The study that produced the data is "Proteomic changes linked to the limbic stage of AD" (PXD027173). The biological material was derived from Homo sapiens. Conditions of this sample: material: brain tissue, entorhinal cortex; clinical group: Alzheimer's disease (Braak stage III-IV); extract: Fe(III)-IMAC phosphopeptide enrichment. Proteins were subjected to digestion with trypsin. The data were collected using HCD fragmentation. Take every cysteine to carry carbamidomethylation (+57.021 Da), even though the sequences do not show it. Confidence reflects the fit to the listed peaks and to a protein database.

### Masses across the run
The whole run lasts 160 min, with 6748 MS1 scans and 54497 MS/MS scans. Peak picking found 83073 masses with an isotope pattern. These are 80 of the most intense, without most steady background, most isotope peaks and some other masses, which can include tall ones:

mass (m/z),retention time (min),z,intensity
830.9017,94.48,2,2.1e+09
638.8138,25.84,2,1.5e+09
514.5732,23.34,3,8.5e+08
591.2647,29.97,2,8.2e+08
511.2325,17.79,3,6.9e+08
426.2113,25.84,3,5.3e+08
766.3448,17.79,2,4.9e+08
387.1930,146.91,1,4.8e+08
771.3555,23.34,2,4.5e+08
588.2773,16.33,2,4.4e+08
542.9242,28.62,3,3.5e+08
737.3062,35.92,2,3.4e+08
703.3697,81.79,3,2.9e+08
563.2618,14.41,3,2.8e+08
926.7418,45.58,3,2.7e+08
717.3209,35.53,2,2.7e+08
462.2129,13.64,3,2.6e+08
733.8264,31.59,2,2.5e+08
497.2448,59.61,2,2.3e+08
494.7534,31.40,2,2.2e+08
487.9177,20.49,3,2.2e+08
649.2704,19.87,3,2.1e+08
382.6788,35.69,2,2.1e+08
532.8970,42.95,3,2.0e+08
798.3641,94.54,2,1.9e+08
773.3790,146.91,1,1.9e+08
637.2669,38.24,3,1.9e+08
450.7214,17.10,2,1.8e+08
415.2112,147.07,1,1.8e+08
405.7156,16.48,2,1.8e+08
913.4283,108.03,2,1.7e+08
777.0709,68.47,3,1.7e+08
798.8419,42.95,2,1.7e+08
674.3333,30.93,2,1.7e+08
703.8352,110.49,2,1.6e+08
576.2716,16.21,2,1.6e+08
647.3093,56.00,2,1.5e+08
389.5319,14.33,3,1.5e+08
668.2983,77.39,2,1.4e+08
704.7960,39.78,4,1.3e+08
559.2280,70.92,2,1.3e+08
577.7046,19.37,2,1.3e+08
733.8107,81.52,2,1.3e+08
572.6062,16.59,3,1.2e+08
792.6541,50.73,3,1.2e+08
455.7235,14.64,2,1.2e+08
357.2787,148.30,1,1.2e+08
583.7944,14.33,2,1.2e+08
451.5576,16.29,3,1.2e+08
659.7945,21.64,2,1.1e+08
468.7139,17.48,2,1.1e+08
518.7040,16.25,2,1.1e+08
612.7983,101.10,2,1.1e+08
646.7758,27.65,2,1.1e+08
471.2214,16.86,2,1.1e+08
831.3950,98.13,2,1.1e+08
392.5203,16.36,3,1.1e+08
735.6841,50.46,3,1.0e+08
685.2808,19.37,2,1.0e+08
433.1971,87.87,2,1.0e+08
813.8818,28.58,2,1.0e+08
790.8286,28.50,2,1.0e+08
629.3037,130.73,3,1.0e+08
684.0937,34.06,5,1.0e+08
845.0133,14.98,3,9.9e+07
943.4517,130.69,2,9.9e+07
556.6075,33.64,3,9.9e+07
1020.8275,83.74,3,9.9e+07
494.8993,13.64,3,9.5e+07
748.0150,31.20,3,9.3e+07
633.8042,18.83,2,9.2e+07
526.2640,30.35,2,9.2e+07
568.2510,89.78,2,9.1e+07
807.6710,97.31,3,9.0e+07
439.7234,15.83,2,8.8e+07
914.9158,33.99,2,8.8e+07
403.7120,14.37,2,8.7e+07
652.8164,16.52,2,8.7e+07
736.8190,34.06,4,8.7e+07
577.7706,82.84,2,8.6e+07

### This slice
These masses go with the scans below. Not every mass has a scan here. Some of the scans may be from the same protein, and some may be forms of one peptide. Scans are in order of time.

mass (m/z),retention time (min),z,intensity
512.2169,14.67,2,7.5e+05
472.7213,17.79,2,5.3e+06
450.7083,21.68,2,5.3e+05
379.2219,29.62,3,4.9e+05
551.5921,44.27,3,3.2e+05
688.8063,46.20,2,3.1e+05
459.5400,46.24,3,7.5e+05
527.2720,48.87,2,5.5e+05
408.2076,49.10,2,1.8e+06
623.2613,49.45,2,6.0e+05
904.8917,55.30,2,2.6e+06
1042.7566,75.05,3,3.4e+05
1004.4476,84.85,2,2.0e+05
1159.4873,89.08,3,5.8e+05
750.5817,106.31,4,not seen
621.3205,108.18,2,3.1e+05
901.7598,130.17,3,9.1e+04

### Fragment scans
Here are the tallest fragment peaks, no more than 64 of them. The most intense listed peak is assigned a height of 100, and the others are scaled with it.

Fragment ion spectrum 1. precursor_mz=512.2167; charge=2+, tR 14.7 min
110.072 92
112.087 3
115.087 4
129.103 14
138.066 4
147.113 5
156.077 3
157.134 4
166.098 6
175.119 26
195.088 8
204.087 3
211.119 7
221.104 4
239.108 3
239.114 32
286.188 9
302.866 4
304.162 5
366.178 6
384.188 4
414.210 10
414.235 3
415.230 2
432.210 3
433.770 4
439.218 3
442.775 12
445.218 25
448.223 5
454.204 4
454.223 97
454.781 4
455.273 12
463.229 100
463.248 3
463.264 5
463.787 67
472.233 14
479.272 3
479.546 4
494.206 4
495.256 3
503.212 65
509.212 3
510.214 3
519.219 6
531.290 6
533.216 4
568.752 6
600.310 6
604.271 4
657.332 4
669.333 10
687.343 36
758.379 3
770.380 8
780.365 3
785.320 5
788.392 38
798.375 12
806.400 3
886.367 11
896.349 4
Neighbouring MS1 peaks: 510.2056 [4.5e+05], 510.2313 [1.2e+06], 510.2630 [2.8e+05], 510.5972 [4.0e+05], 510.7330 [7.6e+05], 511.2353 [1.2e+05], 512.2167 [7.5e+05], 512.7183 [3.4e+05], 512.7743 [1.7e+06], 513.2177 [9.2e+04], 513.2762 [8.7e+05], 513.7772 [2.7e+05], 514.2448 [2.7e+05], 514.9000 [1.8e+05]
Call: HTSS[Phospho]NLER
How sure: 0.75
Also possible: HTS[Phospho]SNLER (0.25)
The doubt is over which residue is modified.
Ion assignments (top candidate):
  110.07 imm H
  112.09 imm R-NH3
  175.12 y1
  211.12 a2
  221.10 b2-H2O
  239.11 b2
  304.16 y2
  463.23 p-H3PO4(2+)
  503.21 p-H2O(2+)
  509.21 b5-H3PO4
  531.29 y4
  600.31 y5-H3PO4
  687.34 y6-H3PO4
  785.32 y6
  788.39 y7-H3PO4
  886.37 y7

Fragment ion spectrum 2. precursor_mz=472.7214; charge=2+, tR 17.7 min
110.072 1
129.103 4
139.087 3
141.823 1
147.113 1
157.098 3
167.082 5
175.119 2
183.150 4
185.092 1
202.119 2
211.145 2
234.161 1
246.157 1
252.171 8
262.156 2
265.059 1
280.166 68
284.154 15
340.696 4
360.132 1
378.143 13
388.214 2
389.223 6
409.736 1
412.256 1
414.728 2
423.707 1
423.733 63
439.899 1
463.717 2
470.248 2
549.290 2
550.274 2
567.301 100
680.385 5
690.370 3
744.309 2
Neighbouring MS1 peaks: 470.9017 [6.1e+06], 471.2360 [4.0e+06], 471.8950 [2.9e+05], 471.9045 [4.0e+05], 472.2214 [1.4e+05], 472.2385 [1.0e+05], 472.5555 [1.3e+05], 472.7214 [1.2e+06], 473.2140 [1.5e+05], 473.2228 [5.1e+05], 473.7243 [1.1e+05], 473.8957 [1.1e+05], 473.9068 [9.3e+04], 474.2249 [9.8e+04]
Call: S[Phospho]PLPSHAR
How sure: 0.99
Ion assignments:
  110.07 imm H
  157.10 int. PS-CO
  167.08 b2-H3PO4
  175.12 y1
  183.15 int. PL-CO
  185.09 int. PS
  211.15 int. PL
  246.16 y2
  265.06 b2
  280.17 b3-H3PO4
  284.15 y5(2+)
  340.70 y6(2+)
  360.13 b3-H2O
  378.14 b3
  389.22 y7(2+)
  423.73 p-H3PO4(2+)
  463.72 p-H2O(2+)
  470.25 y4
  549.29 y5-H2O
  550.27 y5-NH3
  567.30 y5
  680.39 y6

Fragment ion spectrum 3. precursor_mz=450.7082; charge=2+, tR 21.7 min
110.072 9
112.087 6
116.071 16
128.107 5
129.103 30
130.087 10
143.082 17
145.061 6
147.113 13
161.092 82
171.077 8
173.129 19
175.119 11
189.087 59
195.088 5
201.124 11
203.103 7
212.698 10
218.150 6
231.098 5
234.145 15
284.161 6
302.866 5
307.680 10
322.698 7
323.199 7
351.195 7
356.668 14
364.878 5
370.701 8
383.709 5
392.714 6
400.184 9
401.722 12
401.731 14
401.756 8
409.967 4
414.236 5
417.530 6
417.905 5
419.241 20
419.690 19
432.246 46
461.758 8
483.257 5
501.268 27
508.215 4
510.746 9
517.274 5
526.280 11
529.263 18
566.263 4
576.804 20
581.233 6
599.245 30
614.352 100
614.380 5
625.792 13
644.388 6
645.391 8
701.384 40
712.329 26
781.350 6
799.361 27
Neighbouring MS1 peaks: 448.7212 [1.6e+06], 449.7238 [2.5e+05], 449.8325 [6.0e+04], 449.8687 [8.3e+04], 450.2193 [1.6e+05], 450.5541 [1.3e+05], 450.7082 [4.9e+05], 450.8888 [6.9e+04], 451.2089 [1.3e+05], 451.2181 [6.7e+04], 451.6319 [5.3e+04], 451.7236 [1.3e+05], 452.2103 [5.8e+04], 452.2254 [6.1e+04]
Call: TSLS[Phospho]PTSK
How sure: 0.99
Ion assignments:
  129.10 y1-H2O
  130.09 y1-NH3
  147.11 y1
  161.09 a2
  171.08 b2-H2O
  173.13 int. SL-CO
  189.09 b2
  201.12 int. SL
  234.15 y2
  284.16 b3-H2O
  307.68 y6-H3PO4(2+)
  351.20 y7-H3PO4(2+)
  356.67 y6(2+)
  400.18 y7(2+)
  401.72 p-H3PO4(2+)
  414.24 y4-H2O
  432.25 y4
  501.27 y5-H3PO4
  581.23 y5-H2O
  599.25 y5
  614.35 y6-H3PO4
  701.38 y7-H3PO4
  712.33 y6
  781.35 y7-H2O
  799.36 y7

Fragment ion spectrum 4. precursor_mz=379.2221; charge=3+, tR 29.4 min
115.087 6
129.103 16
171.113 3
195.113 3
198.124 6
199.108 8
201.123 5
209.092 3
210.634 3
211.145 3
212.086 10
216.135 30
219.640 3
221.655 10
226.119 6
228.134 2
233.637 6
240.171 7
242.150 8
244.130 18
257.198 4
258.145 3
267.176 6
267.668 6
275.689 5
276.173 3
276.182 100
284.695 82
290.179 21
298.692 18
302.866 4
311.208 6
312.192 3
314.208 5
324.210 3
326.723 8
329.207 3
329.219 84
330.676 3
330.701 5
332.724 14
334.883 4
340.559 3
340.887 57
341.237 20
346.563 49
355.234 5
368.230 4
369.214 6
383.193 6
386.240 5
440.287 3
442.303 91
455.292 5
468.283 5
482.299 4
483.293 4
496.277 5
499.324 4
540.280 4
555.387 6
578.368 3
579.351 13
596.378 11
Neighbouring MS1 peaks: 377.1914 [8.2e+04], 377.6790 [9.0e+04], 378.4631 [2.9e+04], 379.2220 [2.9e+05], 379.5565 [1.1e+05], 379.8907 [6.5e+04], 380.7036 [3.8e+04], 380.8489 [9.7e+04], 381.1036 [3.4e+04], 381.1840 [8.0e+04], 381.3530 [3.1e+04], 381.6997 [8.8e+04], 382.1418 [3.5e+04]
Call: KKEPLILS[Phospho]K
How sure: 0.50
Also possible: KKEPLIIS[Phospho]K (0.50)
I/L variants: identical fragment masses.
Ion assignments (top candidate):
  129.10 b2(2+)
  211.15 int. PL
  216.14 y2-H3PO4
  221.66 y4-H3PO4(2+)
  233.64 b4-NH3(2+)
  240.17 b2-NH3
  242.15 b4(2+)
  257.20 b2
  258.15 int. KE
  290.18 b5-NH3(2+)
  298.69 b5(2+)
  326.72 y6-H3PO4(2+)
  329.22 y3-H3PO4
  346.56 p-H3PO4(3+)
  355.23 b6(2+)
  368.23 b3-H2O
  369.21 b3-NH3
  386.24 b3
  442.30 y4-H3PO4
  455.29 y8-H3PO4(2+)
  468.28 int. KEPL
  483.29 b4
  540.28 y4
  555.39 y5-H3PO4
  578.37 b5-H2O
  579.35 b5-NH3
  596.38 b5

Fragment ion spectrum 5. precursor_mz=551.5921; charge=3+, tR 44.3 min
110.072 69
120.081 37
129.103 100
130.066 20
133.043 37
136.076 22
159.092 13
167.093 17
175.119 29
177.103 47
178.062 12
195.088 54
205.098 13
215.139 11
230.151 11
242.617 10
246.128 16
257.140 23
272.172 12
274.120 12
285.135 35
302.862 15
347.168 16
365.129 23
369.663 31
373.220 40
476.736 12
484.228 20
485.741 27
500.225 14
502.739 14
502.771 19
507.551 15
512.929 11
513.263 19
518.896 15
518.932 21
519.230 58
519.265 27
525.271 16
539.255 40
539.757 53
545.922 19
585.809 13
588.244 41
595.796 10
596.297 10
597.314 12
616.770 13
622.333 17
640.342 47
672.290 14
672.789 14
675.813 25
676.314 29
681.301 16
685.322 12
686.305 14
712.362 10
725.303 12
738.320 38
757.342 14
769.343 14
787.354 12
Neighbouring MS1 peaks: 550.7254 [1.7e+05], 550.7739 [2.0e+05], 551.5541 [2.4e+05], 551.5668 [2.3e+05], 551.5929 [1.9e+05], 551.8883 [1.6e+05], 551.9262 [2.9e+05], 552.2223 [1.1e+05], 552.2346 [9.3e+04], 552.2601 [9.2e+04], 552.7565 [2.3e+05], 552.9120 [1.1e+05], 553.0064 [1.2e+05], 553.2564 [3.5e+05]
Call: HFTNWTKPTS[Phospho]PTR
How sure: 0.95
Also possible: HFTNWTKPT[Phospho]SPTR (0.05)
The doubt is over which residue is modified.
Ion assignments (top candidate):
  110.07 imm H
  120.08 imm F
  159.09 imm W
  175.12 y1
  257.14 a2
  285.14 b2
  369.66 y6(2+)
  373.22 y3
  500.23 b4
  518.93 p-H3PO4(3+)
  519.27 p-H3PO4(3+) iso1
  640.34 y6-H3PO4
  675.81 y11-H2O(2+)
  676.31 y11-H2O(2+) iso1
  686.31 b5
  738.32 y6
  769.34 b6-H2O
  787.35 b6

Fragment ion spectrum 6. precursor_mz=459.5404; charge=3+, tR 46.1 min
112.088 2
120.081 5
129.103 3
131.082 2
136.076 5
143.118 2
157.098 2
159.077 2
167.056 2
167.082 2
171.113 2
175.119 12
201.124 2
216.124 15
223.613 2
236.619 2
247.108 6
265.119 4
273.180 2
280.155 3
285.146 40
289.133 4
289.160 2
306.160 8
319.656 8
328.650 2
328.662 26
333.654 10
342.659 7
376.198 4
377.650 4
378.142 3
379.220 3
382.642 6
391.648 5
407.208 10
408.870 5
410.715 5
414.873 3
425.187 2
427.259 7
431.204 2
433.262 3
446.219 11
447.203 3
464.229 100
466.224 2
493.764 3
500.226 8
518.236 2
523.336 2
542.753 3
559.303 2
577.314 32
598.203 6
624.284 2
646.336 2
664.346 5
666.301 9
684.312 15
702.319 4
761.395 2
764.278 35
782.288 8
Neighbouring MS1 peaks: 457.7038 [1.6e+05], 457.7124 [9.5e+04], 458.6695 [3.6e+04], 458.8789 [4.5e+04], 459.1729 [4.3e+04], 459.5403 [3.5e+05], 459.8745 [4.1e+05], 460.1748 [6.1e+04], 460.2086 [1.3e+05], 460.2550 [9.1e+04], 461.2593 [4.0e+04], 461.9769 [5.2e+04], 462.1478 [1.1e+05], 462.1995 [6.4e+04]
Call: EYRS[Phospho]PSLGTMR
How sure: 0.99
Ion assignments:
  112.09 imm R-NH3
  131.08 int. GT-CO
  136.08 imm Y
  143.12 int. LG-CO
  159.08 int. GT
  171.11 int. LG
  175.12 y1
  201.12 int. SL
  223.61 y4-H2O(2+)
  265.12 a2
  280.16 y5-H2O(2+)
  289.13 y2-NH3
  289.16 y5(2+)
  306.16 y2
  391.65 b6-H2O(2+)
  407.21 y3
  431.20 b3-H2O
  446.22 y4-H2O
  447.20 y4-NH3
  464.23 y4
  493.76 y9-H3PO4(2+)
  518.24 b4-H3PO4
  542.75 y9(2+)
  559.30 y5-H2O
  577.31 y5
  598.20 b4-H2O
  624.28 y10(2+)
  646.34 y6-H2O
  664.35 y6
  702.32 b6-H3PO4
  761.40 y7
  782.29 b6-H2O

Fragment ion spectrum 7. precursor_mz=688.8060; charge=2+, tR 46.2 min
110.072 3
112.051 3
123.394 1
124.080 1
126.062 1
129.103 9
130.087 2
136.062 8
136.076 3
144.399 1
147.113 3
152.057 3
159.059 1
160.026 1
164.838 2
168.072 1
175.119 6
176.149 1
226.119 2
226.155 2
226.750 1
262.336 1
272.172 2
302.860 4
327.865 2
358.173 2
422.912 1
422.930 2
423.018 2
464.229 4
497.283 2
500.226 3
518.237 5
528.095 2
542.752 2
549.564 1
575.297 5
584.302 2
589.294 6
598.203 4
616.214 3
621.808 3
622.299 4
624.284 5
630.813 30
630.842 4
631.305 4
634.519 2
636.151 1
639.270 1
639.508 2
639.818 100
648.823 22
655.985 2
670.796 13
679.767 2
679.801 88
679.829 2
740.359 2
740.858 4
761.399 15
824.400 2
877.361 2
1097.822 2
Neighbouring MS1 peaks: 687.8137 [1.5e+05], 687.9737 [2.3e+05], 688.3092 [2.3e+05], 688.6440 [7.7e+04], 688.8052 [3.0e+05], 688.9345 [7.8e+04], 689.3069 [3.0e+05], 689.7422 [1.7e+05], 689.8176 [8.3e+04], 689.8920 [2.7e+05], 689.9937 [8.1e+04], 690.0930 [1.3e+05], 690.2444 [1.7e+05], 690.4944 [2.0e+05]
Same neutral mass as scan 6, in a different charge state and at about the same time. The peaks in common include that scan's y1, y4, y7, y9(2+) and y10(2+).
Call: EYRS[Phospho]PSLGTMR
How sure: 0.95
Ion assignments:
  136.08 imm Y
  175.12 y1
  464.23 y4
  518.24 b4-H3PO4
  542.75 y9(2+)
  575.30 y10-H3PO4(2+)
  598.20 b4-H2O
  616.21 b4
  624.28 y10(2+)
  639.82 p-H3PO4(2+)
  679.80 p-H2O(2+)
  761.40 y7

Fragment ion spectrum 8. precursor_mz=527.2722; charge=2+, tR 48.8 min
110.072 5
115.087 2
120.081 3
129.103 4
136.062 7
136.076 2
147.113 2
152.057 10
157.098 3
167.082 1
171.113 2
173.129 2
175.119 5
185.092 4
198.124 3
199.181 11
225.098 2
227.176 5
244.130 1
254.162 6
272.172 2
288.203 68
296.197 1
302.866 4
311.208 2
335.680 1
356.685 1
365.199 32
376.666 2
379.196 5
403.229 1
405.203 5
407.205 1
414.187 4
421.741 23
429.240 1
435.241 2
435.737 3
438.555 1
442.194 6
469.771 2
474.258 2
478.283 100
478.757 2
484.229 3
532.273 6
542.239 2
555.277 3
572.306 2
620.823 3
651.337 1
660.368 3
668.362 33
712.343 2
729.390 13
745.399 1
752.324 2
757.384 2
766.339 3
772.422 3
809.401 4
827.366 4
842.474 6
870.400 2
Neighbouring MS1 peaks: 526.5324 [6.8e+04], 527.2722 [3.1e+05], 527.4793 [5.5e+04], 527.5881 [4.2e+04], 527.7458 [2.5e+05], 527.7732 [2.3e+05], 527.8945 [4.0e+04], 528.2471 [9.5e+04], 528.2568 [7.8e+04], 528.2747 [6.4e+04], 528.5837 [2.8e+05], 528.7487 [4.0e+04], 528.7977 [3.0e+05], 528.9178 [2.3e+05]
Call: ILS[Phospho]KEDIR
How sure: 0.50
Also possible: IIS[Phospho]KEDIR (0.50)
I/L variants: identical fragment masses.
Ion assignments (top candidate):
  175.12 y1
  199.18 a2
  227.18 b2
  288.20 y2
  296.20 b3-H3PO4
  365.20 y6-H3PO4(2+)
  403.23 y3
  414.19 y6(2+)
  421.74 y7-H3PO4(2+)
  478.28 p-H3PO4(2+)
  532.27 y4
  660.37 y5
  668.36 b6-H3PO4
  729.39 y6-H3PO4
  766.34 b6
  827.37 y6
  842.47 y7-H3PO4

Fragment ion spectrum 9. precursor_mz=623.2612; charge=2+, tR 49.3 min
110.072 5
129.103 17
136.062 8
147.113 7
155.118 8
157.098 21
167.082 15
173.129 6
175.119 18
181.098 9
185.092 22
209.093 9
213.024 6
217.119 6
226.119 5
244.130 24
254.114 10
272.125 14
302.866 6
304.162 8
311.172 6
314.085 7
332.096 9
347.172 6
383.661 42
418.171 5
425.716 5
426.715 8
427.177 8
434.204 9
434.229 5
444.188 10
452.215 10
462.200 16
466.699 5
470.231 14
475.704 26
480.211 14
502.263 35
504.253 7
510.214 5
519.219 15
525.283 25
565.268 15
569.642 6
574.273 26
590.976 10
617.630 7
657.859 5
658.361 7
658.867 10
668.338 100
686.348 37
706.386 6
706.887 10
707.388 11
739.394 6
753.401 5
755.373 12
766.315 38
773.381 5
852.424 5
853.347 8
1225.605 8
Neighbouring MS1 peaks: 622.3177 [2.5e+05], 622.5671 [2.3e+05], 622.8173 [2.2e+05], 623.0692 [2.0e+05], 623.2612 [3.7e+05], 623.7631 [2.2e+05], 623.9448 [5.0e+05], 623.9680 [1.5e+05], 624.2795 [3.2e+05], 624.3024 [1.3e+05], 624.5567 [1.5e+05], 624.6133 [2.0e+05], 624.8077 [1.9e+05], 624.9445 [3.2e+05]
Call: [Gln->pyro-Glu]-QPSPSPS[Phospho]PTER
How sure: 0.95
Ion assignments:
  157.10 int. PS-CO
  167.08 int. PS-H2O
  175.12 y1
  181.10 a2
  185.09 int. PS
  209.09 b2
  254.11 int. SPS-H2O
  272.13 int. SPS
  304.16 y2
  383.66 y6(2+)
  418.17 y7-H2O(2+)
  426.72 y8-H3PO4(2+)
  427.18 y7(2+)
  452.22 a5
  462.20 b5-H2O
  466.70 y8-H2O(2+)
  470.23 y9-H3PO4(2+)
  475.70 y8(2+)
  480.21 b5
  502.26 y4
  510.21 y9-H2O(2+)
  519.22 y9(2+)
  574.27 p-H3PO4(2+)
  668.34 y6-H3PO4
  755.37 y7-H3PO4
  766.32 y6
  852.42 y8-H3PO4
  853.35 y7

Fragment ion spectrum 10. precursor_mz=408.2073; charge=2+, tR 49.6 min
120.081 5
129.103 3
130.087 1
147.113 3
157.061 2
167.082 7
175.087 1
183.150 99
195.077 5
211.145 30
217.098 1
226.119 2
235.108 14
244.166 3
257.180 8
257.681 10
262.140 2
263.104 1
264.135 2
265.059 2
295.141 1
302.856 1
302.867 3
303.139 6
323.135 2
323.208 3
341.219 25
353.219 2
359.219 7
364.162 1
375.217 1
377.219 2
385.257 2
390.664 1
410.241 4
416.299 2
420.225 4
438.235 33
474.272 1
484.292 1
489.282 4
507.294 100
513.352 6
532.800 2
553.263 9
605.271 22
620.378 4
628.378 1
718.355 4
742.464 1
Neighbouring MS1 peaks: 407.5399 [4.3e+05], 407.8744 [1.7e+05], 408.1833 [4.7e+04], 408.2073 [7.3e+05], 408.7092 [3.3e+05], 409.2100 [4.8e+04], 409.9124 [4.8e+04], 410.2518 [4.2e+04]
Call: not identified

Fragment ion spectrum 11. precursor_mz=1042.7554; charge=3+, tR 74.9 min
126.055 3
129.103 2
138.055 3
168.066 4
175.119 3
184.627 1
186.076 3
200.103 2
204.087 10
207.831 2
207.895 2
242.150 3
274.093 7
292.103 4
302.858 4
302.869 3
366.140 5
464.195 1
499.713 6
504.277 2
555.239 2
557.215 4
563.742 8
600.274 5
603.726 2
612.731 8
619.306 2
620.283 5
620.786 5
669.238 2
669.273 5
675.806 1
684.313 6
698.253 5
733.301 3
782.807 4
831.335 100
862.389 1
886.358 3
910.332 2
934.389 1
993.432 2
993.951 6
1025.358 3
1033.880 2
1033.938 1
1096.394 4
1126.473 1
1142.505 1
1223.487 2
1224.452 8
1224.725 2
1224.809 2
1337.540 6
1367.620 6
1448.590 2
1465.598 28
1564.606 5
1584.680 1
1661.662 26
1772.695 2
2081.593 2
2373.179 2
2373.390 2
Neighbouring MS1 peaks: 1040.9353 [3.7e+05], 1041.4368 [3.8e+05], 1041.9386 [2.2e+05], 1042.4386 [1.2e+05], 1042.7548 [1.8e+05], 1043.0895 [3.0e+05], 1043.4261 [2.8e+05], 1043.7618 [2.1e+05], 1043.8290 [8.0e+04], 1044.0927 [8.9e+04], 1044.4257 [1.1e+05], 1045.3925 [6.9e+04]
Call: TS[Phospho]RGSEPDDAQLQPPEDDDMNEDTVER
How sure: 0.45
Also possible: TSRGS[Phospho]EPDDAQLQPPEDDDMNEDTVER (0.40); T[Phospho]SRGSEPDDAQLQPPEDDDMNEDTVER (0.15)
The doubt is over which residue is modified.
Ion assignments (top candidate):
  175.12 y1
  200.10 int. AQ
  242.15 int. QL
  464.20 b9-H3PO4(2+)
  499.71 b10-H3PO4(2+)
  504.28 y4
  563.74 b11-H3PO4(2+)
  600.27 b6-H3PO4
  603.73 b11-H2O(2+)
  612.73 b11(2+)
  619.31 y5
  620.28 b12-H3PO4(2+)
  620.79 b12-H3PO4(2+) iso1
  669.24 int. PPEDDD
  669.27 b12(2+)
  684.31 b13-H3PO4(2+)
  698.25 b6
  733.30 b13(2+)
  782.81 y13(2+)
  831.34 y14(2+)
  862.39 y7
  886.36 b16-NH3(2+)
  910.33 b8
  993.43 y8
  1025.36 b9
  1096.39 b10
  1126.47 b11-H3PO4
  1223.49 y10
  1224.45 b11
  1337.54 b12
  1367.62 b13-H3PO4
  1465.60 b13
  1564.61 y13
  1661.66 y14
  1772.70 y15-NH3

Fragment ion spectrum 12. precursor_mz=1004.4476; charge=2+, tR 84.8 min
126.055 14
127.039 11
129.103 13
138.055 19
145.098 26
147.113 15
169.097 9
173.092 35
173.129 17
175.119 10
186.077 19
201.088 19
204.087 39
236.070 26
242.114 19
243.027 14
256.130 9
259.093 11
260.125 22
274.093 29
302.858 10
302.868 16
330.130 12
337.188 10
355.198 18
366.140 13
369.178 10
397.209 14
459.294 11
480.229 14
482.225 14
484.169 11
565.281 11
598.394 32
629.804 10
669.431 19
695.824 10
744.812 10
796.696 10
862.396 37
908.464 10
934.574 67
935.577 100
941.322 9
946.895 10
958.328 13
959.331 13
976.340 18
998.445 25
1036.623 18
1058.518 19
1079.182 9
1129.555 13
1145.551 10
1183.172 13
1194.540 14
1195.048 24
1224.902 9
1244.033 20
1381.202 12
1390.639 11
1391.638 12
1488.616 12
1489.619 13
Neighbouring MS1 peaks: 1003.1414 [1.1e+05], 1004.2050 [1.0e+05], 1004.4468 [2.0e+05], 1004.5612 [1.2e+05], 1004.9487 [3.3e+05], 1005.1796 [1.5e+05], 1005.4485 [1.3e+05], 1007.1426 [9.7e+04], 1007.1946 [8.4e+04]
Call: ESES[Phospho]ESDETPPAAPQLIK
How sure: 0.25
Also possible: ESESES[Phospho]DETPPAAPQLIK (0.15); ES[Phospho]ESESDETPPAAPQLIK (0.10); ESESESDET[Phospho]PPAAPQLIK (0.10); another sequence or form (0.40)
The doubt is over which residue is modified.
Ion assignments (top candidate):
  129.10 y1-H2O
  147.11 y1
  598.39 y5
  669.43 y6
  934.57 y9
  976.34 b9-H3PO4

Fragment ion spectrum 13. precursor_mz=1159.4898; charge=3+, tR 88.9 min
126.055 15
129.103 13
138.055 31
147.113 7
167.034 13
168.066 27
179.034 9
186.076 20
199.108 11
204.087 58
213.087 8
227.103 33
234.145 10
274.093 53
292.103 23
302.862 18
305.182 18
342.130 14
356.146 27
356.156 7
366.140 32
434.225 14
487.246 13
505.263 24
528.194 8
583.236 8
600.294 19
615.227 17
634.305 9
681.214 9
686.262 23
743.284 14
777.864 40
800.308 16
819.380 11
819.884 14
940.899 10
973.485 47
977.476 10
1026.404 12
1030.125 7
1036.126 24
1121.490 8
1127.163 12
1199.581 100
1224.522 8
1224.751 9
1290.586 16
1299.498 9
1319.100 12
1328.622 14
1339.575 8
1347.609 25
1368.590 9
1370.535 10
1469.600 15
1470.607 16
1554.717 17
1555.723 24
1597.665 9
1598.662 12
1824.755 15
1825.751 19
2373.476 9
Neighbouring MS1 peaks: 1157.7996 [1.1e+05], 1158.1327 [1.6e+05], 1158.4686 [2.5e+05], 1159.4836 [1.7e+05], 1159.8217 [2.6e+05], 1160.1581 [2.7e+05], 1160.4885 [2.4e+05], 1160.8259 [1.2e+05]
Call: ASDPDEAGGPEGSEAVQSGT[Phospho]PEEPEPELEAEASK
How sure: 0.80
Also possible: ASDPDEAGGPEGSEAVQS[Phospho]GTPEEPEPELEAEASK (0.15)
The doubt is over which residue is modified.
Ion assignments (top candidate):
  129.10 y1-H2O
  147.11 y1
  199.11 int. PE-CO
  213.09 int. DP
  227.10 int. PE
  234.15 y2
  305.18 y3
  342.13 int. PDE
  356.15 int. PEE
  434.23 y4
  487.25 y9(2+)
  505.26 y5
  600.29 y11(2+)
  615.23 b6
  634.31 y6
  686.26 b7
  743.28 b8
  777.86 y14(2+)
  800.31 b9
  819.38 y15-H3PO4(2+)
  819.88 y15-H3PO4(2+) iso1
  973.49 y9
  1026.40 b11
  1199.58 y11
  1299.50 b14
  1328.62 y12
  1370.54 b15
  1469.60 b16
  1470.61 b16 iso1
  1554.72 y14
  1555.72 y14 iso1
  1597.67 b17
  1598.66 b17 iso1
  1824.76 b20-H3PO4
  1825.75 b20-H3PO4 iso1

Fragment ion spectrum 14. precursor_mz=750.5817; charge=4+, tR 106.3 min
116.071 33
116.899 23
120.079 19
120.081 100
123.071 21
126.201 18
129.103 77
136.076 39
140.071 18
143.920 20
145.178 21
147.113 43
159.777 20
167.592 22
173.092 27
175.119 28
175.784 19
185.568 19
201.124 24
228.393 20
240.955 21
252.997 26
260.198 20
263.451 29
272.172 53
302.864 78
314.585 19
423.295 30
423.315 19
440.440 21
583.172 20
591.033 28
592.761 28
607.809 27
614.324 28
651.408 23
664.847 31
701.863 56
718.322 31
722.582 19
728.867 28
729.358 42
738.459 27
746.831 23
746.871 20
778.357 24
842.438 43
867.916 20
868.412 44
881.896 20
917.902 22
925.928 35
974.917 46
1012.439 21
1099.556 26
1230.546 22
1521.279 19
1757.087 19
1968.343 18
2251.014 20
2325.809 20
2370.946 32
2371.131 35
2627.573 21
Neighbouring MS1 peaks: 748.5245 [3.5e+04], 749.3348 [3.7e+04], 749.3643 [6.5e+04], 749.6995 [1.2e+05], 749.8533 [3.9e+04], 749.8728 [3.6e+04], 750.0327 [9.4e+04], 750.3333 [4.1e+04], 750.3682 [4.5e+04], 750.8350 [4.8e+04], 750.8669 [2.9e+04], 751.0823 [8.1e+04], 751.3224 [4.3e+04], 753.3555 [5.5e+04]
Call: unknown

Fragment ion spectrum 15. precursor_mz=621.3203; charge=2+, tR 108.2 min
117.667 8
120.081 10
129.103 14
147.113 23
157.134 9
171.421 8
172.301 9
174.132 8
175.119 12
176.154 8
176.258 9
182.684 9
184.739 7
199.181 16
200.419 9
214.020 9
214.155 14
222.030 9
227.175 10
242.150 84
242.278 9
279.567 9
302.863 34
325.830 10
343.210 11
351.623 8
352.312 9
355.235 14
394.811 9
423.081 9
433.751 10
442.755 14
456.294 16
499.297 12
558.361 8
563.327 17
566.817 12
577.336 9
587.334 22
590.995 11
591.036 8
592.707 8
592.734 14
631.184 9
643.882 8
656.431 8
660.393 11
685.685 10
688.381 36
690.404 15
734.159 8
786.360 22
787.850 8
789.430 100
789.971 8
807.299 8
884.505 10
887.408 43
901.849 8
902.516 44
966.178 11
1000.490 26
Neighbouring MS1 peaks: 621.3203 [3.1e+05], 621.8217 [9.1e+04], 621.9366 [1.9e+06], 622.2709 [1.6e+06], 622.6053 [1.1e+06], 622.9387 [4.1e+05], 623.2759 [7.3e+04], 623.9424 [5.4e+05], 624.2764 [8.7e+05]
Call: GAILTTMLVS[Phospho]R
How sure: 0.99
Ion assignments:
  175.12 y1
  199.18 int. IL-CO
  214.16 a3
  227.18 int. IL
  242.15 b3
  343.21 y3-H3PO4
  355.24 b4
  456.29 y4-H3PO4
  587.33 y5-H3PO4
  786.36 y6
  789.43 y7-H3PO4
  887.41 y7
  902.52 y8-H3PO4
  1000.49 y8

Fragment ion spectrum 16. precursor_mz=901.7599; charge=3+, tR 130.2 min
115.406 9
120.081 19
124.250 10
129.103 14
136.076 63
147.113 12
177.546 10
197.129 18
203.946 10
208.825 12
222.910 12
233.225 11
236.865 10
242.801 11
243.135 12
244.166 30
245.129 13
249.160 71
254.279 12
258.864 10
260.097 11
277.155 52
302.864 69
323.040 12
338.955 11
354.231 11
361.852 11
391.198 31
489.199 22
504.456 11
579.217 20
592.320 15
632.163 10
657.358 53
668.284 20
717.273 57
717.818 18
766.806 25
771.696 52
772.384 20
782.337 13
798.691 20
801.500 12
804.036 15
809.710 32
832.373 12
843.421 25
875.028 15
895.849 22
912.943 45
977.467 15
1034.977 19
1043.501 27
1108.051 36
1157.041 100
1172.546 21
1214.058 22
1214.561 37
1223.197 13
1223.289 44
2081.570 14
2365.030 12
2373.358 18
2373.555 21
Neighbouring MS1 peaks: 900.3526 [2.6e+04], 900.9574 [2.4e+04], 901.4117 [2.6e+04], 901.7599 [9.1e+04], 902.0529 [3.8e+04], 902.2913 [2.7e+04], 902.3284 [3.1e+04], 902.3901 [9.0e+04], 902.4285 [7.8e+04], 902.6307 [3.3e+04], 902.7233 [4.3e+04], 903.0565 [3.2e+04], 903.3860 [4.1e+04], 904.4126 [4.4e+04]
Call: YLNPFDEPEAFVTIKDS[Phospho]PPQSTK
How sure: 0.80
Also possible: YLNPFDEPEAFVT[Phospho]IKDSPPQSTK (0.10)
The doubt is over which residue is modified.
Ion assignments (top candidate):
  120.08 imm F
  129.10 y1-H2O
  136.08 imm Y
  147.11 y1
  249.16 a2
  277.16 b2
  391.20 b3
  489.20 int. PFDE
  592.32 y11-H3PO4(2+)
  657.36 y6
  771.70 y20(3+)
  809.71 y21(3+)
  912.94 y16(2+)
  977.47 y17(2+)
  1034.98 y18(2+)
  1108.05 y20-H3PO4(2+)
  1157.04 y20(2+)
  1214.06 y21(2+)
  1214.56 y21(2+) iso1

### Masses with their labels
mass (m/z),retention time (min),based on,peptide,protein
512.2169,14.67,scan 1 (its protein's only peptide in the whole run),HTSS[Phospho]NLER (site uncertain),CLVS1 (rests on one peptide)
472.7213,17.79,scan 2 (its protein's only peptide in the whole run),S[Phospho]PLPSHAR,MBP (rests on one peptide)
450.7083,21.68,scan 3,TSLS[Phospho]PTSK,EHBP1
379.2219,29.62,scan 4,KKEPLILS[Phospho]K (I or L uncertain),CDH10 (or a close relative)
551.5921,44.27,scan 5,HFTNWTKPTS[Phospho]PTR (site uncertain),PEAK1
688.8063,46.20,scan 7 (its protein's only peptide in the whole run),EYRS[Phospho]PSLGTMR,FN3K (rests on one peptide)
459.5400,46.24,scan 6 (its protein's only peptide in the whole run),EYRS[Phospho]PSLGTMR,FN3K (rests on one peptide)
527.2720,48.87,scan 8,ILS[Phospho]KEDIR (I or L uncertain),CDH10 (or a close relative)
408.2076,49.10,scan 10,not assigned,-
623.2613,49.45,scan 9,[Gln->pyro-Glu]-QPSPSPS[Phospho]PTER,PML
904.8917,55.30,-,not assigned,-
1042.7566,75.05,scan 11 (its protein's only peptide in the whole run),TS[Phospho]RGSEPDDAQLQPPEDDDMNEDTVER (site uncertain),RELL2 (rests on one peptide)
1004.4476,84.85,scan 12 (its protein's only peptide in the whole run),ESES[Phospho]ESDETPPAAPQLIK (only a guess),"DKC1, if the peptide is right (rests on one peptide)"
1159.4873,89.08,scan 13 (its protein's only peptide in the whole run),ASDPDEAGGPEGSEAVQSGT[Phospho]PEEPEPELEAEASK (site uncertain),NOL3 (rests on one peptide)
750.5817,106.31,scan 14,not assigned,-
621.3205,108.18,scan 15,GAILTTMLVS[Phospho]R,CAMK2G
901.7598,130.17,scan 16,YLNPFDEPEAFVTIKDS[Phospho]PPQSTK (site uncertain),EHBP1

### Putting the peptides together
- Scans 3 and 16: 2 peptides of EH domain-binding protein 1 (EHBP1, Q8NDI1). These scans cover residues 319-341 and 756-763 of its 1231 residues.
- Scans 4 and 8: 2 peptides of Cadherin-10 (CDH10, Q9Y6N8). These scans cover residues 639-651 of its 788 residues. Each could also come from a close relative.